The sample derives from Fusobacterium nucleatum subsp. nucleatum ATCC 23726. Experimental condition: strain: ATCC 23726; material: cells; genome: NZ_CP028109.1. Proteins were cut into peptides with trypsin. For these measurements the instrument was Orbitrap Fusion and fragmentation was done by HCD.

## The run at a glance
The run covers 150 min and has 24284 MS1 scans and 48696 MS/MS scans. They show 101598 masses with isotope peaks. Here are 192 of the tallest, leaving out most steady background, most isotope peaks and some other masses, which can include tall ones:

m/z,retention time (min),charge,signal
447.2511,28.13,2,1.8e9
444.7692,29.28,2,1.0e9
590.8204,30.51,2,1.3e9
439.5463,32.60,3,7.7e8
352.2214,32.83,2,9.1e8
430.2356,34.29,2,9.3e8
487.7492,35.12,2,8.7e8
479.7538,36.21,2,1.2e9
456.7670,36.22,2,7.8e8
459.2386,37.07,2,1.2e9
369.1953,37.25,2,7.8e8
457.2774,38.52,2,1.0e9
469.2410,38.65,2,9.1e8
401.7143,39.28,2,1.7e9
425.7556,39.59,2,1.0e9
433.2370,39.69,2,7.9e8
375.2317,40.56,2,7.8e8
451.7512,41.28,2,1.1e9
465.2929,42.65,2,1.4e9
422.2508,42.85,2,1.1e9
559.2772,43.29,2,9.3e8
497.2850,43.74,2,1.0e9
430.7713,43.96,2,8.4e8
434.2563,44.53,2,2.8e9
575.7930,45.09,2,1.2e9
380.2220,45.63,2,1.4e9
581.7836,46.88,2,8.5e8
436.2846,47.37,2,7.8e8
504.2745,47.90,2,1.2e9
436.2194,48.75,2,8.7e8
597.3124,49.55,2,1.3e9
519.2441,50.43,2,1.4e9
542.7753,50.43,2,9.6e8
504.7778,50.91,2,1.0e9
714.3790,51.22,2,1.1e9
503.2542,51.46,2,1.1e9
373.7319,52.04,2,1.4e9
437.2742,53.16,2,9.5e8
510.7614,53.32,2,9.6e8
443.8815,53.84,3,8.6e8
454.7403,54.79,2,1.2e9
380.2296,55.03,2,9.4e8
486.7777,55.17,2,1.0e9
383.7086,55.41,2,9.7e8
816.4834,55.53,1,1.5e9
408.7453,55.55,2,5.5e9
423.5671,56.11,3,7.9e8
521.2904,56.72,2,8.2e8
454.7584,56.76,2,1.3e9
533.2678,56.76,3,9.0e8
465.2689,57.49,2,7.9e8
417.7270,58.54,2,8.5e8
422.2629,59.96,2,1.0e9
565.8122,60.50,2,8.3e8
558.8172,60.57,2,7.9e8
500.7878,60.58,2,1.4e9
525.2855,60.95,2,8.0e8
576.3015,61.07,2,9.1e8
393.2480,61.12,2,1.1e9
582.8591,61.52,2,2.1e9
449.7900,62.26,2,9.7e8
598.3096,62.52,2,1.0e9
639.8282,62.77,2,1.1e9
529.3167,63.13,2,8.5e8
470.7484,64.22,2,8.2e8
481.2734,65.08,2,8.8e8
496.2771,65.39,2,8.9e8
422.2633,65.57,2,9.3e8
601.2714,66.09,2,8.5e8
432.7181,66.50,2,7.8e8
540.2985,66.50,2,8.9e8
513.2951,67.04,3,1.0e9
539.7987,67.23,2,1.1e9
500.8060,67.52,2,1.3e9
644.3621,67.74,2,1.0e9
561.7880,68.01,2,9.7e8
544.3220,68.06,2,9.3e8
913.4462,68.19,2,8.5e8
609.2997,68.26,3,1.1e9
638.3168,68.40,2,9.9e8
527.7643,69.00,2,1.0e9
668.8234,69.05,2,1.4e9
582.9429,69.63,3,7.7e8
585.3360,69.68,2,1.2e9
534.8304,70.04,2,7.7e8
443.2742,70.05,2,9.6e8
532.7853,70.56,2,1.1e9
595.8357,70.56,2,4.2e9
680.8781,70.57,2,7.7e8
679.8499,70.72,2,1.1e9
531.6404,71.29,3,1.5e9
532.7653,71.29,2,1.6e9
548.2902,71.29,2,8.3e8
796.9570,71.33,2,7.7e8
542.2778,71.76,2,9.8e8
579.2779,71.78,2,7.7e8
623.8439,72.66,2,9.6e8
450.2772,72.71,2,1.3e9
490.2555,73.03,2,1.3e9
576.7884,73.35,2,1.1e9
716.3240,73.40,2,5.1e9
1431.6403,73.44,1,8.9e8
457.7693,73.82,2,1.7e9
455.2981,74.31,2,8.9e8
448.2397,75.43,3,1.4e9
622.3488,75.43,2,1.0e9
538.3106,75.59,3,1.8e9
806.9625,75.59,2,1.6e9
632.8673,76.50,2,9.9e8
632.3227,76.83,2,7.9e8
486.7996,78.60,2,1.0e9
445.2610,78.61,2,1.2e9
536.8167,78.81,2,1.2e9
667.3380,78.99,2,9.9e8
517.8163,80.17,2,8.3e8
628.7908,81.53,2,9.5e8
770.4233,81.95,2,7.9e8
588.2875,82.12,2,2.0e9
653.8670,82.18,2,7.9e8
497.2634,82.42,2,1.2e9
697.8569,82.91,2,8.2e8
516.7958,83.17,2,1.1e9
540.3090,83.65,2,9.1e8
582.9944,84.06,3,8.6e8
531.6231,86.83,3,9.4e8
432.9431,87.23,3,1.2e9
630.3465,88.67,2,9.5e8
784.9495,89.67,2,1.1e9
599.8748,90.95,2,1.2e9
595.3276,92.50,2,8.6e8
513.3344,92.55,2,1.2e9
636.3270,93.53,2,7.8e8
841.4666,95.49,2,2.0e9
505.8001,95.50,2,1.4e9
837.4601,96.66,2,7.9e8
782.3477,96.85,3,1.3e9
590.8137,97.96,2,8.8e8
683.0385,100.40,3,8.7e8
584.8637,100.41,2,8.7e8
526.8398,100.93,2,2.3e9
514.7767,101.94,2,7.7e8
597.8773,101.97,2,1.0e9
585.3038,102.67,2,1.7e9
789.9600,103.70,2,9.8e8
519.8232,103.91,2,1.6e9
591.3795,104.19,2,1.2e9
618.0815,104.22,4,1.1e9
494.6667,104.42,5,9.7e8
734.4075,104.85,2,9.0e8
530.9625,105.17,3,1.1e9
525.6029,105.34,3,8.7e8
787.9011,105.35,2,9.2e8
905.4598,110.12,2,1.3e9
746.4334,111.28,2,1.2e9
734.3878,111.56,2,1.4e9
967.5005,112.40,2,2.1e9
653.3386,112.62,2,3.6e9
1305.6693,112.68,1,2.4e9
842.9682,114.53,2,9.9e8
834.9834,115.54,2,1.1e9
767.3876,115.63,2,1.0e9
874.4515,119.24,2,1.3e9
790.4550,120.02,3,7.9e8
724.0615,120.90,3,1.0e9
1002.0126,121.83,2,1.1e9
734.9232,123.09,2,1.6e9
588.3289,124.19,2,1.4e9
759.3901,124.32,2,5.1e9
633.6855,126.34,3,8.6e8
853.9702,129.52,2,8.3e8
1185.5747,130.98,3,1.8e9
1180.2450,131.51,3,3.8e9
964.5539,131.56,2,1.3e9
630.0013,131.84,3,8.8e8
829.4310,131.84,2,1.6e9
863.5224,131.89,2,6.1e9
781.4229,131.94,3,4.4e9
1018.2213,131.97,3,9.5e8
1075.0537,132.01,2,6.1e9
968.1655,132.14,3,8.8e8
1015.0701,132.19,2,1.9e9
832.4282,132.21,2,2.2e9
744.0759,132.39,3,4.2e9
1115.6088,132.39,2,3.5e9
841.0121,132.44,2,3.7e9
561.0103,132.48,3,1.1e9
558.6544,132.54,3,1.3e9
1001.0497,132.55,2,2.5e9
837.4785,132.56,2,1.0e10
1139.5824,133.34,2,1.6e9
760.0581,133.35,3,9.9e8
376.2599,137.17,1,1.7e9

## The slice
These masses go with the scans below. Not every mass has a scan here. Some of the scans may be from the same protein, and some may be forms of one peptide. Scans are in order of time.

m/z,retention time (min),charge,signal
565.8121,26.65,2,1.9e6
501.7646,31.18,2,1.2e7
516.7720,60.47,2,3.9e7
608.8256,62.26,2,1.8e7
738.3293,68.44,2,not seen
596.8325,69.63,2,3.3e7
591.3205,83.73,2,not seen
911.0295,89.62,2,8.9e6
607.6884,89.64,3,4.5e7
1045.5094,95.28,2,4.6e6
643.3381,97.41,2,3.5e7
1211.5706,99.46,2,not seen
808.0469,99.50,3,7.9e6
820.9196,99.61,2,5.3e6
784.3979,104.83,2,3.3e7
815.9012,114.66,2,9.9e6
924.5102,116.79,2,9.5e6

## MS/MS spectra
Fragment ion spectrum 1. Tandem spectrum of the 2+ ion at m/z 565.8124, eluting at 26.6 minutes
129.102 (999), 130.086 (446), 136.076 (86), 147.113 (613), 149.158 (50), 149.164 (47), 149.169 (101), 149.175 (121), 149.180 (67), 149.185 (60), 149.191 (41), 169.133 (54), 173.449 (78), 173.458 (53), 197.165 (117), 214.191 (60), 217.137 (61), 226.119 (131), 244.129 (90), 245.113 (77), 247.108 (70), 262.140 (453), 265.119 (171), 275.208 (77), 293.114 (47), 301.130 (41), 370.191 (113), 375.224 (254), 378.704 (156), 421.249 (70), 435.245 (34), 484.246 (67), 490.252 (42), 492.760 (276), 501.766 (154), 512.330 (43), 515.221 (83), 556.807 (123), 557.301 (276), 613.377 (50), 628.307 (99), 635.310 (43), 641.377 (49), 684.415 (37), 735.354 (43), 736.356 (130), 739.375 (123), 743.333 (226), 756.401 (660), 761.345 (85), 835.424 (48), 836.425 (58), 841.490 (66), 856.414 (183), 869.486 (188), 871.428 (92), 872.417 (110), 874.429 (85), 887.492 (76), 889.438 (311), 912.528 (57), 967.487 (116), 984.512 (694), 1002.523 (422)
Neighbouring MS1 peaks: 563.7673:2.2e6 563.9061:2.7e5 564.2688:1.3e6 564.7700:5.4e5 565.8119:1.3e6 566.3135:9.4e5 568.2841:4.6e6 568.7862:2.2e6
Ion assignments: 129.102 is y1-H2O; 130.086 is y1-NH3; 147.113 is y1; 214.191 is a2; 244.129 is y2-H2O; 245.113 is y2-NH3; 262.140 is y2; 370.191 is b6-NH3++; 375.224 is y3; 378.704 is b6++; 435.245 is b7++; 484.246 is b8-NH3++; 490.252 is y4; 492.760 is b8++; 501.766 is y8++; 512.330 is b4; 515.221 is internal NRED; 556.807 is prec-H2O++; 557.301 is prec-NH3++; 613.377 is a5; 641.377 is b5; 739.375 is b6-NH3; 756.401 is b6; 841.490 is a7; 869.486 is b7; 871.428 is y7-H2O; 872.417 is y7-NH3; 889.438 is y7; 967.487 is b8-NH3; 984.512 is b8; 1002.523 is y8
Peptide: KINREDLDK - 99%

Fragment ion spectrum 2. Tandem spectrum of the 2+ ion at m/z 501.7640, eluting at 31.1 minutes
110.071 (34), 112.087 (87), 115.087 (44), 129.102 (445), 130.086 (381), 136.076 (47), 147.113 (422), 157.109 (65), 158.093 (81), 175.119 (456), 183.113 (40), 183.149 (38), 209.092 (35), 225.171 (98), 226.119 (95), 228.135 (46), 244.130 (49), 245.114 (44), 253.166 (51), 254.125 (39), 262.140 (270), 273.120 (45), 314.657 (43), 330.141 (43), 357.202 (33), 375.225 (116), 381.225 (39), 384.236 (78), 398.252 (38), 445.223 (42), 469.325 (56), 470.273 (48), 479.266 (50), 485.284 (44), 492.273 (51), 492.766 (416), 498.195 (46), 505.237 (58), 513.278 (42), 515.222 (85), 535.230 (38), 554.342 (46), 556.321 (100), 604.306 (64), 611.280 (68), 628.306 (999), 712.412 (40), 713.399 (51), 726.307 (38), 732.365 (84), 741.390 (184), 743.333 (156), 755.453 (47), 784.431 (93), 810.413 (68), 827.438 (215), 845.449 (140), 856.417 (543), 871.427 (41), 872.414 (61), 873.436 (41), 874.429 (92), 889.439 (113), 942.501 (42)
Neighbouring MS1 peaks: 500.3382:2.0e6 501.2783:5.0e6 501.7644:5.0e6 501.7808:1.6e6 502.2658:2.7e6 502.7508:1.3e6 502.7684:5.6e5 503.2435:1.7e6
Against scan 1, the neutral mass is about 128.10 Da lighter. Shared peaks include that scan's y1, y2, y3 and y7. Moved by the same mass, divided by the ion's charge: scan 1's b4 to 384.236 (b3 here), b5 to 513.278 (b4 here), b6 to 628.306 (b5 here), b6++ to 314.657 (b5++ here), b7 to 741.390 (b6 here).
Ion assignments: 112.087 is imm. R-NH3; 129.102 is y1-H2O; 130.086 is y1-NH3; 147.113 is y1; 228.135 is b2; 244.130 is y2-H2O; 245.114 is y2-NH3; 262.140 is y2; 314.657 is b5++; 375.225 is y3; 384.236 is b3; 445.223 is y7++; 485.284 is a4; 513.278 is b4; 515.222 is internal NRED; 611.280 is b5-NH3; 628.306 is b5; 713.399 is a6; 741.390 is b6; 856.417 is b7; 871.427 is y7-H2O; 872.414 is y7-NH3; 889.439 is y7
Peptide: INREDLDK - 99%
Likely also present: RLQVGTGDR (2+, m/z 501.28): 175.119 is y1; 398.252 is b3; 505.237 is y5; 554.342 is b5; 604.306 is y6; 712.412 is b7; 732.365 is y7; 827.438 is b8; 845.449 is y8

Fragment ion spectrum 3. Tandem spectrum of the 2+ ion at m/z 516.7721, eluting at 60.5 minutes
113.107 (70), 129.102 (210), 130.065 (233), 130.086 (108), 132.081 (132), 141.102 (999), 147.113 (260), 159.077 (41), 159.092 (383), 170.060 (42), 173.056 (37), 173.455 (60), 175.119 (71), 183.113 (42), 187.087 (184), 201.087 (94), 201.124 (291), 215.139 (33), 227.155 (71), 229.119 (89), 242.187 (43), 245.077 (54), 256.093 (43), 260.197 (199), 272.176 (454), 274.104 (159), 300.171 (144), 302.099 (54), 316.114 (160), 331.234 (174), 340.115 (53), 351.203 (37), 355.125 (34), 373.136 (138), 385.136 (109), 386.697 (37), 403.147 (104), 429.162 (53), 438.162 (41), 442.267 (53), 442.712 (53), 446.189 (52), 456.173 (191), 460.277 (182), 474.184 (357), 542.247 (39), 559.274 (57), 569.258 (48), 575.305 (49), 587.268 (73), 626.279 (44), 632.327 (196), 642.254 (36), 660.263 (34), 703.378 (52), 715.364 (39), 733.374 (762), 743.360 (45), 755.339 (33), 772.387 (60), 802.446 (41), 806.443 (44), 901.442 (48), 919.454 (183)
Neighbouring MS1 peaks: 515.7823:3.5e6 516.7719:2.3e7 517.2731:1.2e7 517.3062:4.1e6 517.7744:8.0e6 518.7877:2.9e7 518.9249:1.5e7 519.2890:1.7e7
Ion assignments: 129.102 is y1-H2O; 130.086 is y1-NH3; 147.113 is y1; 159.092 is imm. W; 242.187 is y2-H2O; 256.093 is internal TGD-H2O; 260.197 is y2; 272.176 is a2; 274.104 is internal TGD; 300.171 is b2; 302.099 is internal GDE; 316.114 is internal DEA; 331.234 is y3; 373.136 is internal GDEA; 403.147 is internal TGDE; 442.267 is y4-H2O; 460.277 is y4; 575.305 is y5; 632.327 is y6; 715.364 is y7-H2O; 733.374 is y7; 755.339 is b7-H2O; 901.442 is y8-H2O; 919.454 is y8
Peptide: IWTGDEAIK - 99%

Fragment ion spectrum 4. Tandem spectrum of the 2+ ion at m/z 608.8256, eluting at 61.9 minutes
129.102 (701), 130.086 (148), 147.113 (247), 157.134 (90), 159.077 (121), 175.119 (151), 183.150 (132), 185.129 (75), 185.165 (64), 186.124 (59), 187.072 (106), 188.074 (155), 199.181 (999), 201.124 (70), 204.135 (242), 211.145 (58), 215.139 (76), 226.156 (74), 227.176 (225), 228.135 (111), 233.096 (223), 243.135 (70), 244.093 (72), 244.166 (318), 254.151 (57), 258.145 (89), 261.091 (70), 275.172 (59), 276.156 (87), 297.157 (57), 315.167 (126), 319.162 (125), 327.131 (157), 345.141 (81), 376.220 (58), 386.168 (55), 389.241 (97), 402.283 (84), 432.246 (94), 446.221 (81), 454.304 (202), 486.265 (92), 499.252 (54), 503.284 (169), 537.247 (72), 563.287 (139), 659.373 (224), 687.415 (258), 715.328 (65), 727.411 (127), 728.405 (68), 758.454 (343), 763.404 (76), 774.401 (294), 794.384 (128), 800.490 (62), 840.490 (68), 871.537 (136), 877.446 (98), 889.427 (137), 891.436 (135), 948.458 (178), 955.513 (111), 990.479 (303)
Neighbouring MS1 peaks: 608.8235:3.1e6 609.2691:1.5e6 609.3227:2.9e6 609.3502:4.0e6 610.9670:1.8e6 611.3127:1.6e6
Ion assignments: 129.102 is y1-H2O; 130.086 is y1-NH3; 147.113 is y1; 199.181 is a2; 227.176 is b2; 258.145 is y2-H2O; 276.156 is y2; 386.168 is internal N(deam)GVN; 389.241 is y3; 503.284 is y4; 659.373 is y6; 774.401 is y7; 889.427 is y8; 990.479 is y9
Peptide: LITDN(deam)GVNIEK - 99%

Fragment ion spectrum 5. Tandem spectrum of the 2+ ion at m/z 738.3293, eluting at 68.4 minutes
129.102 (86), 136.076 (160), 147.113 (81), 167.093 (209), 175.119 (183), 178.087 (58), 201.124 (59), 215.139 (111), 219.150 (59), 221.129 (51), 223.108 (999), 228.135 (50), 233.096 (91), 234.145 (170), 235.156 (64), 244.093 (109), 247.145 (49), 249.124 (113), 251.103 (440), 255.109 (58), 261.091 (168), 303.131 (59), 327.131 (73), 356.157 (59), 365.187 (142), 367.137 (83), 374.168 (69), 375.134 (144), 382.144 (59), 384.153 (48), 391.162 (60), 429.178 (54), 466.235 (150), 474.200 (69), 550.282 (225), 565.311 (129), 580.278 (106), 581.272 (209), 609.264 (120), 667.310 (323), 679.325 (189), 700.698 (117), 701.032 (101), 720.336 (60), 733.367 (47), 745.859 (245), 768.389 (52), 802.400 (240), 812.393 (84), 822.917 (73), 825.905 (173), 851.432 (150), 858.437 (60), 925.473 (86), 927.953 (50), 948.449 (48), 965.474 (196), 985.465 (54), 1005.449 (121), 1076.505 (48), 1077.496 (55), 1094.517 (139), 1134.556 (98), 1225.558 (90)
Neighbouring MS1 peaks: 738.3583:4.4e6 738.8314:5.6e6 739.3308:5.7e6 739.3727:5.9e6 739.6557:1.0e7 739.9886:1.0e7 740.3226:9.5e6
Ion assignments: 129.102 is y1-H2O; 136.076 is imm. Y; 147.113 is y1; 223.108 is a2; 228.135 is internal NL; 233.096 is b2-H2O; 234.145 is y2; 244.093 is internal EN; 251.103 is b2; 261.091 is internal ME; 303.131 is internal SNT; 365.187 is y3; 374.168 is internal ASNT; 375.134 is internal MEN; 382.144 is b3; 466.235 is y4; 580.278 is y5; 667.310 is y6; 720.336 is y7-H2O; 851.432 is y8; 948.449 is y9-NH3; 965.474 is y9; 1076.505 is y10-H2O; 1077.496 is y10-NH3; 1094.517 is y10; 1225.558 is y11
Peptide: SYMENLASNTMSK - 95%

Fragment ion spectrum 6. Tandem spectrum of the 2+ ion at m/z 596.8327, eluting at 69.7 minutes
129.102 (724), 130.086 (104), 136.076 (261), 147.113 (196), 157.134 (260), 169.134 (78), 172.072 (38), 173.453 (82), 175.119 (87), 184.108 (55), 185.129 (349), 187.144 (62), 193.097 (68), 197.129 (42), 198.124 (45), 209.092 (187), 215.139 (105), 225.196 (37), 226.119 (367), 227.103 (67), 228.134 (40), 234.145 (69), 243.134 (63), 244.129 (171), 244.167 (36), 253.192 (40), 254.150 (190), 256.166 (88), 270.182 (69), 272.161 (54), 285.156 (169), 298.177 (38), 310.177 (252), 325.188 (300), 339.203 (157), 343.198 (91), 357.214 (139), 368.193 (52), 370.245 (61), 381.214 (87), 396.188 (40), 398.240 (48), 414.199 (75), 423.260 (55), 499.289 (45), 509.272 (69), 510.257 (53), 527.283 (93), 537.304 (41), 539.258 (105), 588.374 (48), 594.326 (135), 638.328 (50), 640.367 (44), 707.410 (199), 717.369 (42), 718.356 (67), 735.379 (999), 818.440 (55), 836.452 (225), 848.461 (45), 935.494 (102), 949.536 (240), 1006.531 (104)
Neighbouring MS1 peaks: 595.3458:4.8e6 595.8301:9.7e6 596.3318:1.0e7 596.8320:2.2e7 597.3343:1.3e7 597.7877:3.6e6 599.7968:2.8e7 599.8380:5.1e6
Ion assignments: 129.102 is y1-H2O; 130.086 is y1-NH3; 136.076 is imm. Y; 147.113 is y1; 226.119 is b2-H2O; 227.103 is b2-NH3; 244.129 is b2; 285.156 is internal LGN; 310.177 is y2; 339.203 is b3-H2O; 357.214 is b3; 398.240 is internal LGNI; 414.199 is internal ELGN; 423.260 is y3; 537.304 is y4; 594.326 is y5; 707.410 is y6; 818.440 is y7-H2O; 836.452 is y7; 949.536 is y8
Peptide: DKLELGNIYK - 50%; alternatively DKLEIGNIYK - 50%
These differ only by I and L, which have the same mass.

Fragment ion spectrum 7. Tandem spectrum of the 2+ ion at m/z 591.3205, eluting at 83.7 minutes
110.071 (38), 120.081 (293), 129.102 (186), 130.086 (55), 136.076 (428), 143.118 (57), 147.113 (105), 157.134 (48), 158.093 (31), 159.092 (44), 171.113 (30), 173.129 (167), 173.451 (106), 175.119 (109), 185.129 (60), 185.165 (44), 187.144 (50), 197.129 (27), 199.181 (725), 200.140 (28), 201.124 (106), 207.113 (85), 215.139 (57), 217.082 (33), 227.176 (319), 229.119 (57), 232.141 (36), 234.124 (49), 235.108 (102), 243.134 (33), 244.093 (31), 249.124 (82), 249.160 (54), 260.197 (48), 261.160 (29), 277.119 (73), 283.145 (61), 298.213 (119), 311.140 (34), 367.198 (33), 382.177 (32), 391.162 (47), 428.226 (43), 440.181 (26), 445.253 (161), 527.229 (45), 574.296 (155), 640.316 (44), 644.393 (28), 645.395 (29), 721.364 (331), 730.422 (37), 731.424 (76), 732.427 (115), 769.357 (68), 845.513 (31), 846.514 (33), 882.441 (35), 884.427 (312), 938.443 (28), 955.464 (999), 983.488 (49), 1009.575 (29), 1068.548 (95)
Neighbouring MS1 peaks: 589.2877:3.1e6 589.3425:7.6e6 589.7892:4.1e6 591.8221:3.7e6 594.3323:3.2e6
Ion assignments: 120.081 is imm. F; 136.076 is imm. Y; 157.134 is internal IA-CO; 158.093 is y1-NH3; 175.119 is y1; 185.129 is internal IA; 199.181 is a2; 207.113 is internal AY-CO; 227.176 is b2; 232.141 is y2; 235.108 is internal AY; 244.093 is internal EN; 249.124 is internal FE-CO; 277.119 is internal FE; 283.145 is internal YF-CO; 298.213 is b3; 311.140 is internal YF; 382.177 is internal AYF; 391.162 is internal FEN; 428.226 is y4-NH3; 440.181 is internal YFE; 445.253 is y4; 574.296 is y5; 721.364 is y6; 884.427 is y7; 938.443 is y8-NH3; 955.464 is y8; 1068.548 is y9
Peptide: IIAYFENVGR - 99%

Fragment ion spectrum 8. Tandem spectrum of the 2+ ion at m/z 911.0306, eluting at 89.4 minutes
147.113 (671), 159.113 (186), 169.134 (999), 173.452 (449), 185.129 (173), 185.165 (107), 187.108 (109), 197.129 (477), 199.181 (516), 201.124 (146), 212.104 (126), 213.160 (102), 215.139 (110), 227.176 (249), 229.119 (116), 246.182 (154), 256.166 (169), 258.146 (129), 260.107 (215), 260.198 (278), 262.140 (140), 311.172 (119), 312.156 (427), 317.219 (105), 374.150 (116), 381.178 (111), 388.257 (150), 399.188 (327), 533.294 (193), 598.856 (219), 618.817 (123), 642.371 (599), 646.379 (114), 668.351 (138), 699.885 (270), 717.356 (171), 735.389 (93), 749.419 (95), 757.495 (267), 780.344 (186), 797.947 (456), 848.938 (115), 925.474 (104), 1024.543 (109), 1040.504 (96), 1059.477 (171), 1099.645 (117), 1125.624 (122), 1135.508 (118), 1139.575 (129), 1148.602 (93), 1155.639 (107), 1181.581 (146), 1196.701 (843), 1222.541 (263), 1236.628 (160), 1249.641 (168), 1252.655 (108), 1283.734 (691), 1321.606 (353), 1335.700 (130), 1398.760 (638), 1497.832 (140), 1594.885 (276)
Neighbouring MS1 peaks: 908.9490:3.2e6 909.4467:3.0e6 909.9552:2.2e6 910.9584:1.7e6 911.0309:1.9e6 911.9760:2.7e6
Ion assignments: 147.113 is y1; 169.134 is internal PV-CO; 185.165 is internal VL-CO; 197.129 is internal PV; 199.181 is a2; 201.124 is internal ID-CO; 212.104 is internal PN; 213.160 is internal VL; 227.176 is b2; 229.119 is internal ID; 260.198 is y2; 312.156 is internal PVN(deam); 399.188 is internal PVN(deam)S; 598.856 is y10++; 642.371 is y11++; 699.885 is y12++; 749.419 is y13++; 757.495 is y6; 797.947 is y14++; 1099.645 is y9; 1196.701 is y10; 1283.734 is y11; 1398.760 is y12; 1497.832 is y13; 1594.885 is y14
Peptide: IIPVN(deam)SPNIDRIEVLK - 99%

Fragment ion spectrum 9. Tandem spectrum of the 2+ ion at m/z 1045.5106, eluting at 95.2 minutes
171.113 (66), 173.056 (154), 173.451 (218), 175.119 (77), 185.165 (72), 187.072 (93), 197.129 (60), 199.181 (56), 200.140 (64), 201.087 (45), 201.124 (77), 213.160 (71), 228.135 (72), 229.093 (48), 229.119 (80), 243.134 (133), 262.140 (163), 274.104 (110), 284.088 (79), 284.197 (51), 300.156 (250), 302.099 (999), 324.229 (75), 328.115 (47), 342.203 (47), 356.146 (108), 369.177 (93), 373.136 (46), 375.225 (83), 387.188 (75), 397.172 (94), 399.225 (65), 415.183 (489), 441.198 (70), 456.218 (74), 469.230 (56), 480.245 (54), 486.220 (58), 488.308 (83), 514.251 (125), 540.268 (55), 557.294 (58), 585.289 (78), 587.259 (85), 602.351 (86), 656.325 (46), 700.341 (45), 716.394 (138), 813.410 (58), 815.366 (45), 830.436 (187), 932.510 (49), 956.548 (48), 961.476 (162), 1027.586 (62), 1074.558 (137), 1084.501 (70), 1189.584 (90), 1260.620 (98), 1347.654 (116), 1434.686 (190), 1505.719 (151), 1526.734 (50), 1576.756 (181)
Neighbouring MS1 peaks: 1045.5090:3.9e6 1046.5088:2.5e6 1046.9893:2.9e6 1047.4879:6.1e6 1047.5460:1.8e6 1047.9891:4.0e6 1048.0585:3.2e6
Ion assignments: 171.113 is internal VA; 173.056 is b2; 185.165 is internal LV-CO; 187.072 is internal GE; 200.140 is internal NL-CO; 201.124 is internal DL-CO; 213.160 is internal LV; 228.135 is internal NL; 229.093 is internal NN; 229.119 is internal DL; 243.134 is internal EL; 262.140 is y2; 274.104 is a3; 284.088 is b3-H2O; 284.197 is internal LVA; 300.156 is internal GEL; 302.099 is b3; 342.203 is internal ELV; 375.225 is y3; 387.188 is a4; 397.172 is b4-H2O; 399.225 is internal GELV; 415.183 is b4; 456.218 is internal NNNL; 488.308 is y4; 514.251 is b5; 557.294 is a6; 585.289 is b6; 602.351 is y5; 656.325 is b7; 716.394 is y6; 813.410 is y7-NH3; 830.436 is y7; 961.476 is y8; 1074.558 is y9; 1189.584 is y10; 1260.620 is y11; 1347.654 is y12; 1434.686 is y13; 1505.719 is y14; 1576.756 is y15
Peptide: DGELVAASSADLMNNNLIDK - 99%

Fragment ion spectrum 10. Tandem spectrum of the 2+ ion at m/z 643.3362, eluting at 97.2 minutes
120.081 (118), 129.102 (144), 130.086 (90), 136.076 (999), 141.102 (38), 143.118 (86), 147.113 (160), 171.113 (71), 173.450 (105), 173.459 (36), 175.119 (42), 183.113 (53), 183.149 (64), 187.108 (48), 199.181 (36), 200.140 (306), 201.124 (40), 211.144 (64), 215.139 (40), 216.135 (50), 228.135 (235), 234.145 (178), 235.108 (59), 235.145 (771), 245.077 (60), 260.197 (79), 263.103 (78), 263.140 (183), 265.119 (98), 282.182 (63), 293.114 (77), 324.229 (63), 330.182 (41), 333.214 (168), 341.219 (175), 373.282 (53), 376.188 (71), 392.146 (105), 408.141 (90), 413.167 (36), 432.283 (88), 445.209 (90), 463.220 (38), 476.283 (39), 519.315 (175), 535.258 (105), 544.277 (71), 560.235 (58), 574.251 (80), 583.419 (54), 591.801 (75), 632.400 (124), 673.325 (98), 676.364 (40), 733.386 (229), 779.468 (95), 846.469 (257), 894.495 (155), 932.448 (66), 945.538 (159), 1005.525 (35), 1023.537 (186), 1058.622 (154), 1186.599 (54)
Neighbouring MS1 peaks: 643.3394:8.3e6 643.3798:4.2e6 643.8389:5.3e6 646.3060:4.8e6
Ion assignments: 120.081 is imm. F; 129.102 is y1-H2O; 130.086 is y1-NH3; 136.076 is imm. Y; 147.113 is y1; 183.113 is internal LS-H2O; 187.108 is internal SV; 201.124 is internal LS; 216.135 is y2-H2O; 234.145 is y2; 235.108 is internal DF-CO; 235.145 is a2; 245.077 is internal ED; 263.103 is internal DF; 263.140 is b2; 265.119 is internal YE-CO; 293.114 is internal YE; 333.214 is y3; 376.188 is internal DFL; 392.146 is internal EDF; 408.141 is internal YED; 432.283 is y4; 463.220 is internal DFLS; 519.315 is y5; 632.400 is y6; 779.468 is y7; 894.495 is y8; 1005.525 is y9-H2O; 1023.537 is y9; 1186.599 is y10
Peptide: VYEDFLSVVSK - 99%
Likely also present: NILVIGAETLSR (2+, m/z 643.38): 175.119 is y1; 228.135 is b2; 341.219 is b3; 476.283 is y4; 676.364 is y6; 733.386 is y7; 846.469 is y8; 945.538 is y9; 1058.622 is y10

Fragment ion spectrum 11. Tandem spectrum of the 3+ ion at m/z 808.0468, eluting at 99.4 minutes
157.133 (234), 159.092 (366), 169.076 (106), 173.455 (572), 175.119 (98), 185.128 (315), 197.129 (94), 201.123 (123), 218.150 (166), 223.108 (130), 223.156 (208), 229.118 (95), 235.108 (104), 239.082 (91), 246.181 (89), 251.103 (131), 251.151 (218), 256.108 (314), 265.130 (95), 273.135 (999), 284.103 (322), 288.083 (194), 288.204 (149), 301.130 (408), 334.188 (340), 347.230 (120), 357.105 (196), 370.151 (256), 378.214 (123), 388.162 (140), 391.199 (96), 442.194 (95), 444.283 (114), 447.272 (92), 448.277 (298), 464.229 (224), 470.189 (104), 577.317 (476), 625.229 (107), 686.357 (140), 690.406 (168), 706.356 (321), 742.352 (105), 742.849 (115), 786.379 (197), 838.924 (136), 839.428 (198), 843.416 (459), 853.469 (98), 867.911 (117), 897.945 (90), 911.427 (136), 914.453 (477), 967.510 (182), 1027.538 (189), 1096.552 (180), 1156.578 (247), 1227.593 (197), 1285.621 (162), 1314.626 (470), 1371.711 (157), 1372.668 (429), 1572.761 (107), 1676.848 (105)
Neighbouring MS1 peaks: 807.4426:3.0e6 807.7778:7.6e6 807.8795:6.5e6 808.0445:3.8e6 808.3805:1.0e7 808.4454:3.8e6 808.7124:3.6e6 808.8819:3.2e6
Ion assignments: 175.119 is y1; 201.123 is a2; 229.118 is b2; 288.083 is internal N(deam)GD; 464.229 is y4; 470.189 is b5-H2O; 577.317 is y5; 706.356 is y6; 742.352 is y13-NH3++; 742.849 is y13-NH3++ iso1; 786.379 is y14++; 843.416 is y7; 867.911 is y15++; 911.427 is y16++; 914.453 is y8; 1027.538 is y9; 1156.578 is y10; 1285.621 is y11
Peptide: LN(deam)GDSLSYAQSEELAHEISMAR - 65%; alternatively IN(deam)GDSLSYAQSEELAHELSMAR - 30%
These differ only by I and L, which have the same mass.

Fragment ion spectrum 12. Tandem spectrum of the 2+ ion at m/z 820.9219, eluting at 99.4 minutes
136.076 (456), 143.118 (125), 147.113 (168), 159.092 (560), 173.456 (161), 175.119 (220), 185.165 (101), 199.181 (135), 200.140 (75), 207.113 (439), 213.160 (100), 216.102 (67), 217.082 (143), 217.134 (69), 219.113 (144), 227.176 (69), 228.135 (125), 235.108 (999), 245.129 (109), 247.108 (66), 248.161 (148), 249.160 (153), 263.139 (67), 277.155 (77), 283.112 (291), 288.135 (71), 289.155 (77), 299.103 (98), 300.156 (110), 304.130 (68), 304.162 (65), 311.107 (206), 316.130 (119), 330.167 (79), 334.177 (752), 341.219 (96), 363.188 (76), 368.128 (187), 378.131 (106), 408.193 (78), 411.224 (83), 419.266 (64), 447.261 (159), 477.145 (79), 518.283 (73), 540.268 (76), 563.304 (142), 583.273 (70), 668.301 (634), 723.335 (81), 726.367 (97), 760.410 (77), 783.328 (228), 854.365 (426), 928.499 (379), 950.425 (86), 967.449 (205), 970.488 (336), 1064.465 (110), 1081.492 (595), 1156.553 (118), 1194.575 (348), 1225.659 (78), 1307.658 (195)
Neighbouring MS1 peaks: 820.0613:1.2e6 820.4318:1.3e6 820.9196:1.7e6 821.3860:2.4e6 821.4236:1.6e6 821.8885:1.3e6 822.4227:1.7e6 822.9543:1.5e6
Ion assignments: 136.076 is imm. Y; 175.119 is y1; 185.165 is internal VL-CO; 199.181 is internal LI-CO; 200.140 is internal IN-CO; 207.113 is a2; 213.160 is internal VL; 227.176 is internal LI; 228.135 is internal IN; 235.108 is b2; 263.139 is internal YV; 300.156 is internal LAD; 304.162 is y2; 334.177 is b3; 341.219 is internal LIN; 419.266 is a4; 447.261 is b4; 668.301 is y5; 783.328 is y6; 854.365 is y7; 950.425 is y8-NH3; 967.449 is y8; 1064.465 is y9-NH3; 1081.492 is y9; 1194.575 is y10; 1307.658 is y11
Peptide: AYVLINLADSYNER - 99%
Likely also present: GIWEGEPFYSIDTK (2+, m/z 821.39): 147.113 is y1; 248.161 is y2; 363.188 is y3; 563.304 is y5; 726.367 is y6; 970.488 is y8; 1156.553 is y10

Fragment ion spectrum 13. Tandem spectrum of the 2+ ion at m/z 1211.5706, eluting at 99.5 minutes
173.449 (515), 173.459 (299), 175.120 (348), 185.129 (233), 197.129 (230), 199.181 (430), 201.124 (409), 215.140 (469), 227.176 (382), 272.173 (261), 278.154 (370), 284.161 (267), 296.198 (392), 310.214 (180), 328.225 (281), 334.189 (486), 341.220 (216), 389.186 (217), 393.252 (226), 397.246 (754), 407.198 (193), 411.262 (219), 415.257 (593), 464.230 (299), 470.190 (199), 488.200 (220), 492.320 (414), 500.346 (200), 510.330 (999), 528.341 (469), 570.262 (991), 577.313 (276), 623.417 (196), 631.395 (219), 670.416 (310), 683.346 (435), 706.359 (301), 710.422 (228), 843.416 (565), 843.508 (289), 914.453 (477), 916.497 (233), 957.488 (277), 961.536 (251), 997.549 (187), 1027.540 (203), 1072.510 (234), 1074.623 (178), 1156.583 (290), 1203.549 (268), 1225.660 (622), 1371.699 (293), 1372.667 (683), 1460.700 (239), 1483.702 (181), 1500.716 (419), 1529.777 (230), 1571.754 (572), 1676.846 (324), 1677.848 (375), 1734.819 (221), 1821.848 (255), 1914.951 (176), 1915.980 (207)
Ion assignments: 175.120 is y1; 201.124 is a2; 464.230 is y4; 470.190 is b5-H2O; 488.200 is b5; 577.313 is y5; 706.359 is y6; 843.416 is y7; 914.453 is y8; 1027.540 is y9; 1156.583 is y10; 1372.667 is y12; 1483.702 is y13-NH3; 1500.716 is y13; 1571.754 is y14; 1734.819 is y15; 1821.848 is y16
Peptide: LN(deam)GDSLSYAQSEELAHEISMAR - 85%

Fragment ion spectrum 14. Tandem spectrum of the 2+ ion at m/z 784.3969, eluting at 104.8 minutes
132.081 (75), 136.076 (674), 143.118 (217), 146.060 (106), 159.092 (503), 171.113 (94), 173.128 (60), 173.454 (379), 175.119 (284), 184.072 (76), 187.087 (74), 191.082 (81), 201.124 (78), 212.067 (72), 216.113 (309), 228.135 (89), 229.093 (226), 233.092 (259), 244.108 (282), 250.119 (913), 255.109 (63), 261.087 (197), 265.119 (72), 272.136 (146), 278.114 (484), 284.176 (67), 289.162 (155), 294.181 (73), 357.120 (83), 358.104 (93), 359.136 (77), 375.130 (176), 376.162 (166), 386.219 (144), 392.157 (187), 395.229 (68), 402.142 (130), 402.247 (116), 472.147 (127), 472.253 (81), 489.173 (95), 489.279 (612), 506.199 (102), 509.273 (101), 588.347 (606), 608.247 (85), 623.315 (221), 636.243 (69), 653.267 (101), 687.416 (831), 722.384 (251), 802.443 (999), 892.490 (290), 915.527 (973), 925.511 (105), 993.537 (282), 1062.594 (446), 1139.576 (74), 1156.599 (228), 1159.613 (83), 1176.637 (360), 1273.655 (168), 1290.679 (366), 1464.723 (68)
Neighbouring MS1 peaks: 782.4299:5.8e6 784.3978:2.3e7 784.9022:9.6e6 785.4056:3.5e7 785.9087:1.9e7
Ion assignments: 136.076 is imm. Y; 173.128 is internal SL-CO; 175.119 is y1; 201.124 is internal SL; 228.135 is internal LN; 229.093 is internal NN; 250.119 is a2; 261.087 is b2-NH3; 272.136 is y2-NH3; 278.114 is b2; 289.162 is y2; 375.130 is b3-NH3; 376.162 is internal NNF; 392.157 is b3; 402.247 is y3; 472.253 is y4-NH3; 489.173 is b4-NH3; 489.279 is y4; 506.199 is b4; 588.347 is y5; 636.243 is b5-NH3; 653.267 is b5; 687.416 is y6; 802.443 is y7; 915.527 is y8; 1062.594 is y9; 1159.613 is y10-NH3; 1176.637 is y10; 1273.655 is y11-NH3; 1290.679 is y11
Peptide: NYNNFLDVVSLNR - 99%

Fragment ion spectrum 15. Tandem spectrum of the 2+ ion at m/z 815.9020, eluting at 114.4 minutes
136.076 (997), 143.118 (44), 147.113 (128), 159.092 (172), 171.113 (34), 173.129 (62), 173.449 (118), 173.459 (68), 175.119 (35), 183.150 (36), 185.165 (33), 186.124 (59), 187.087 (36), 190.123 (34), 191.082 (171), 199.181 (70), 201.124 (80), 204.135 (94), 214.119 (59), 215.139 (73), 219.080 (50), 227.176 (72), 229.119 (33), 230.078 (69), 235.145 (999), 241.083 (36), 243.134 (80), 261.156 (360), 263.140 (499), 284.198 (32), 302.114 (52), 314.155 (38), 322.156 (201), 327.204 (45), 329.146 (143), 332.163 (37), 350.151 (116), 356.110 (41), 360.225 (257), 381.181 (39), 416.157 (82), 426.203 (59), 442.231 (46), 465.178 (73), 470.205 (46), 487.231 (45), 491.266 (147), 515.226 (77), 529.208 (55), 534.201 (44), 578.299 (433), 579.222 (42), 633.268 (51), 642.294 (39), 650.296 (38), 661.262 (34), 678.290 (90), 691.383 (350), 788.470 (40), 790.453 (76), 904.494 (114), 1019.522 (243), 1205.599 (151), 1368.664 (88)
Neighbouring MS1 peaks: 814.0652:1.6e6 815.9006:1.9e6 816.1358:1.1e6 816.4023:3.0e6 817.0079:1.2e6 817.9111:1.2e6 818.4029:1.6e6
Ion assignments: 136.076 is imm. Y; 147.113 is y1; 159.092 is imm. W; 173.129 is internal IS-CO; 186.124 is y2-H2O; 201.124 is internal IS; 204.135 is y2; 214.119 is internal NV; 219.080 is internal SM; 230.078 is internal DN; 235.145 is a2; 261.156 is y3; 263.140 is b2; 302.114 is internal WD; 314.155 is internal ISM-H2O; 322.156 is internal YW-CO; 327.204 is internal NVI; 329.146 is internal DNV; 332.163 is internal ISM; 350.151 is internal YW; 360.225 is y4; 416.157 is internal WDN; 426.203 is b3; 442.231 is internal DNVI; 465.178 is internal YWD; 491.266 is y5; 515.226 is internal WDNV; 578.299 is y6; 579.222 is internal YWDN; 691.383 is y7; 790.453 is y8; 904.494 is y9; 1019.522 is y10; 1205.599 is y11; 1368.664 is y12
Peptide: YVYWDNVISMVGGK - 99%

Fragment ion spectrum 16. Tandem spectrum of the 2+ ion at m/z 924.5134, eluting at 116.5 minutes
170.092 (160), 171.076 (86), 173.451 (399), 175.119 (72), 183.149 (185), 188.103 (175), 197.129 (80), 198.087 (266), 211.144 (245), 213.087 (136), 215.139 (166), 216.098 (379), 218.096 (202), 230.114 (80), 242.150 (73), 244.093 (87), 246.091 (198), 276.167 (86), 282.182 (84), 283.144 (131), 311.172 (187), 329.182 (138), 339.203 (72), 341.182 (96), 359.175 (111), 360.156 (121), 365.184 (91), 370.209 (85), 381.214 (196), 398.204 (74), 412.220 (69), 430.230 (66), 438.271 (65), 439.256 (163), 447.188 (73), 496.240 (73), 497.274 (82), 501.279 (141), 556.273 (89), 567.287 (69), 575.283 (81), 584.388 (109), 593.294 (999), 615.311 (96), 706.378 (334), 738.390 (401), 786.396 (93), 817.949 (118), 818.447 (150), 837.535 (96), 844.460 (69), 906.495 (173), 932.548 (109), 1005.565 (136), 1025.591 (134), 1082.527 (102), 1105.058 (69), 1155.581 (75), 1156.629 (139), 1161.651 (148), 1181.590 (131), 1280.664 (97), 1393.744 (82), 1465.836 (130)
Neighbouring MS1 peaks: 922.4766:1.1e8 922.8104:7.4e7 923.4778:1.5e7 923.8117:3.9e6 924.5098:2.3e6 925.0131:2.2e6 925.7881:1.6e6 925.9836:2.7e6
Ion assignments: 188.103 is a2; 198.087 is b2-H2O; 216.098 is b2; 311.172 is b3-H2O; 329.182 is b3; 360.156 is internal PDF; 381.214 is y3; 412.220 is b4-H2O; 430.230 is b4; 439.256 is internal ILPD; 447.188 is internal PDFS; 496.240 is y4; 556.273 is b6-H2O; 575.283 is y5-H2O; 593.294 is y5; 706.378 is y6; 906.495 is y8; 1005.565 is y9; 1161.651 is y11
Peptide: NTITGSIGVVSILPDFSK - 99%

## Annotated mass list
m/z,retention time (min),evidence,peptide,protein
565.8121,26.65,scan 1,KINREDLDK,sppA
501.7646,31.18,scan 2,INREDLDK,sppA
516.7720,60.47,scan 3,IWTGDEAIK,sppA
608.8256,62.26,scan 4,LITDN(deam)GVNIEK,sppA
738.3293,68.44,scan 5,SYMENLASNTMSK,sppA
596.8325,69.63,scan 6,DKLELGNIYK (I or L uncertain),sppA
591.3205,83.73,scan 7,IIAYFENVGR,sppA
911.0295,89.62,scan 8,IIPVN(deam)SPNIDRIEVLK,rplS
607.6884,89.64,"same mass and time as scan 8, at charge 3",IIPVN(deam)SPNIDRIEVLK,rplS
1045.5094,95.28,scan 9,DGELVAASSADLMNNNLIDK,sppA
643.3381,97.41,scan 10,VYEDFLSVVSK,sppA
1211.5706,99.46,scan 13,LN(deam)GDSLSYAQSEELAHEISMAR,sppA
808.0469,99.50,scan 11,LN(deam)GDSLSYAQSEELAHEISMAR (I or L uncertain),sppA
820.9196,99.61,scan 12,AYVLINLADSYNER,sppA
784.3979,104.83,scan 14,NYNNFLDVVSLNR,sppA
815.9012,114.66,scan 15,YVYWDNVISMVGGK,sppA
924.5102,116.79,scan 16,NTITGSIGVVSILPDFSK,sppA

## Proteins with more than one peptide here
- Scans 1, 2, 3, 4, 5, 6, 7, 9, 10, 11, 12, 13, 14, 15 and 16: 14 peptides of Signal peptide peptidase SppA, 67K type (sppA, D5REW1). These scans cover residues 66-79, 116-137, 143-152, 207-219, 232-253, 257-290, 417-445, 475-485, 502-510 and 543-552 of its 589 residues.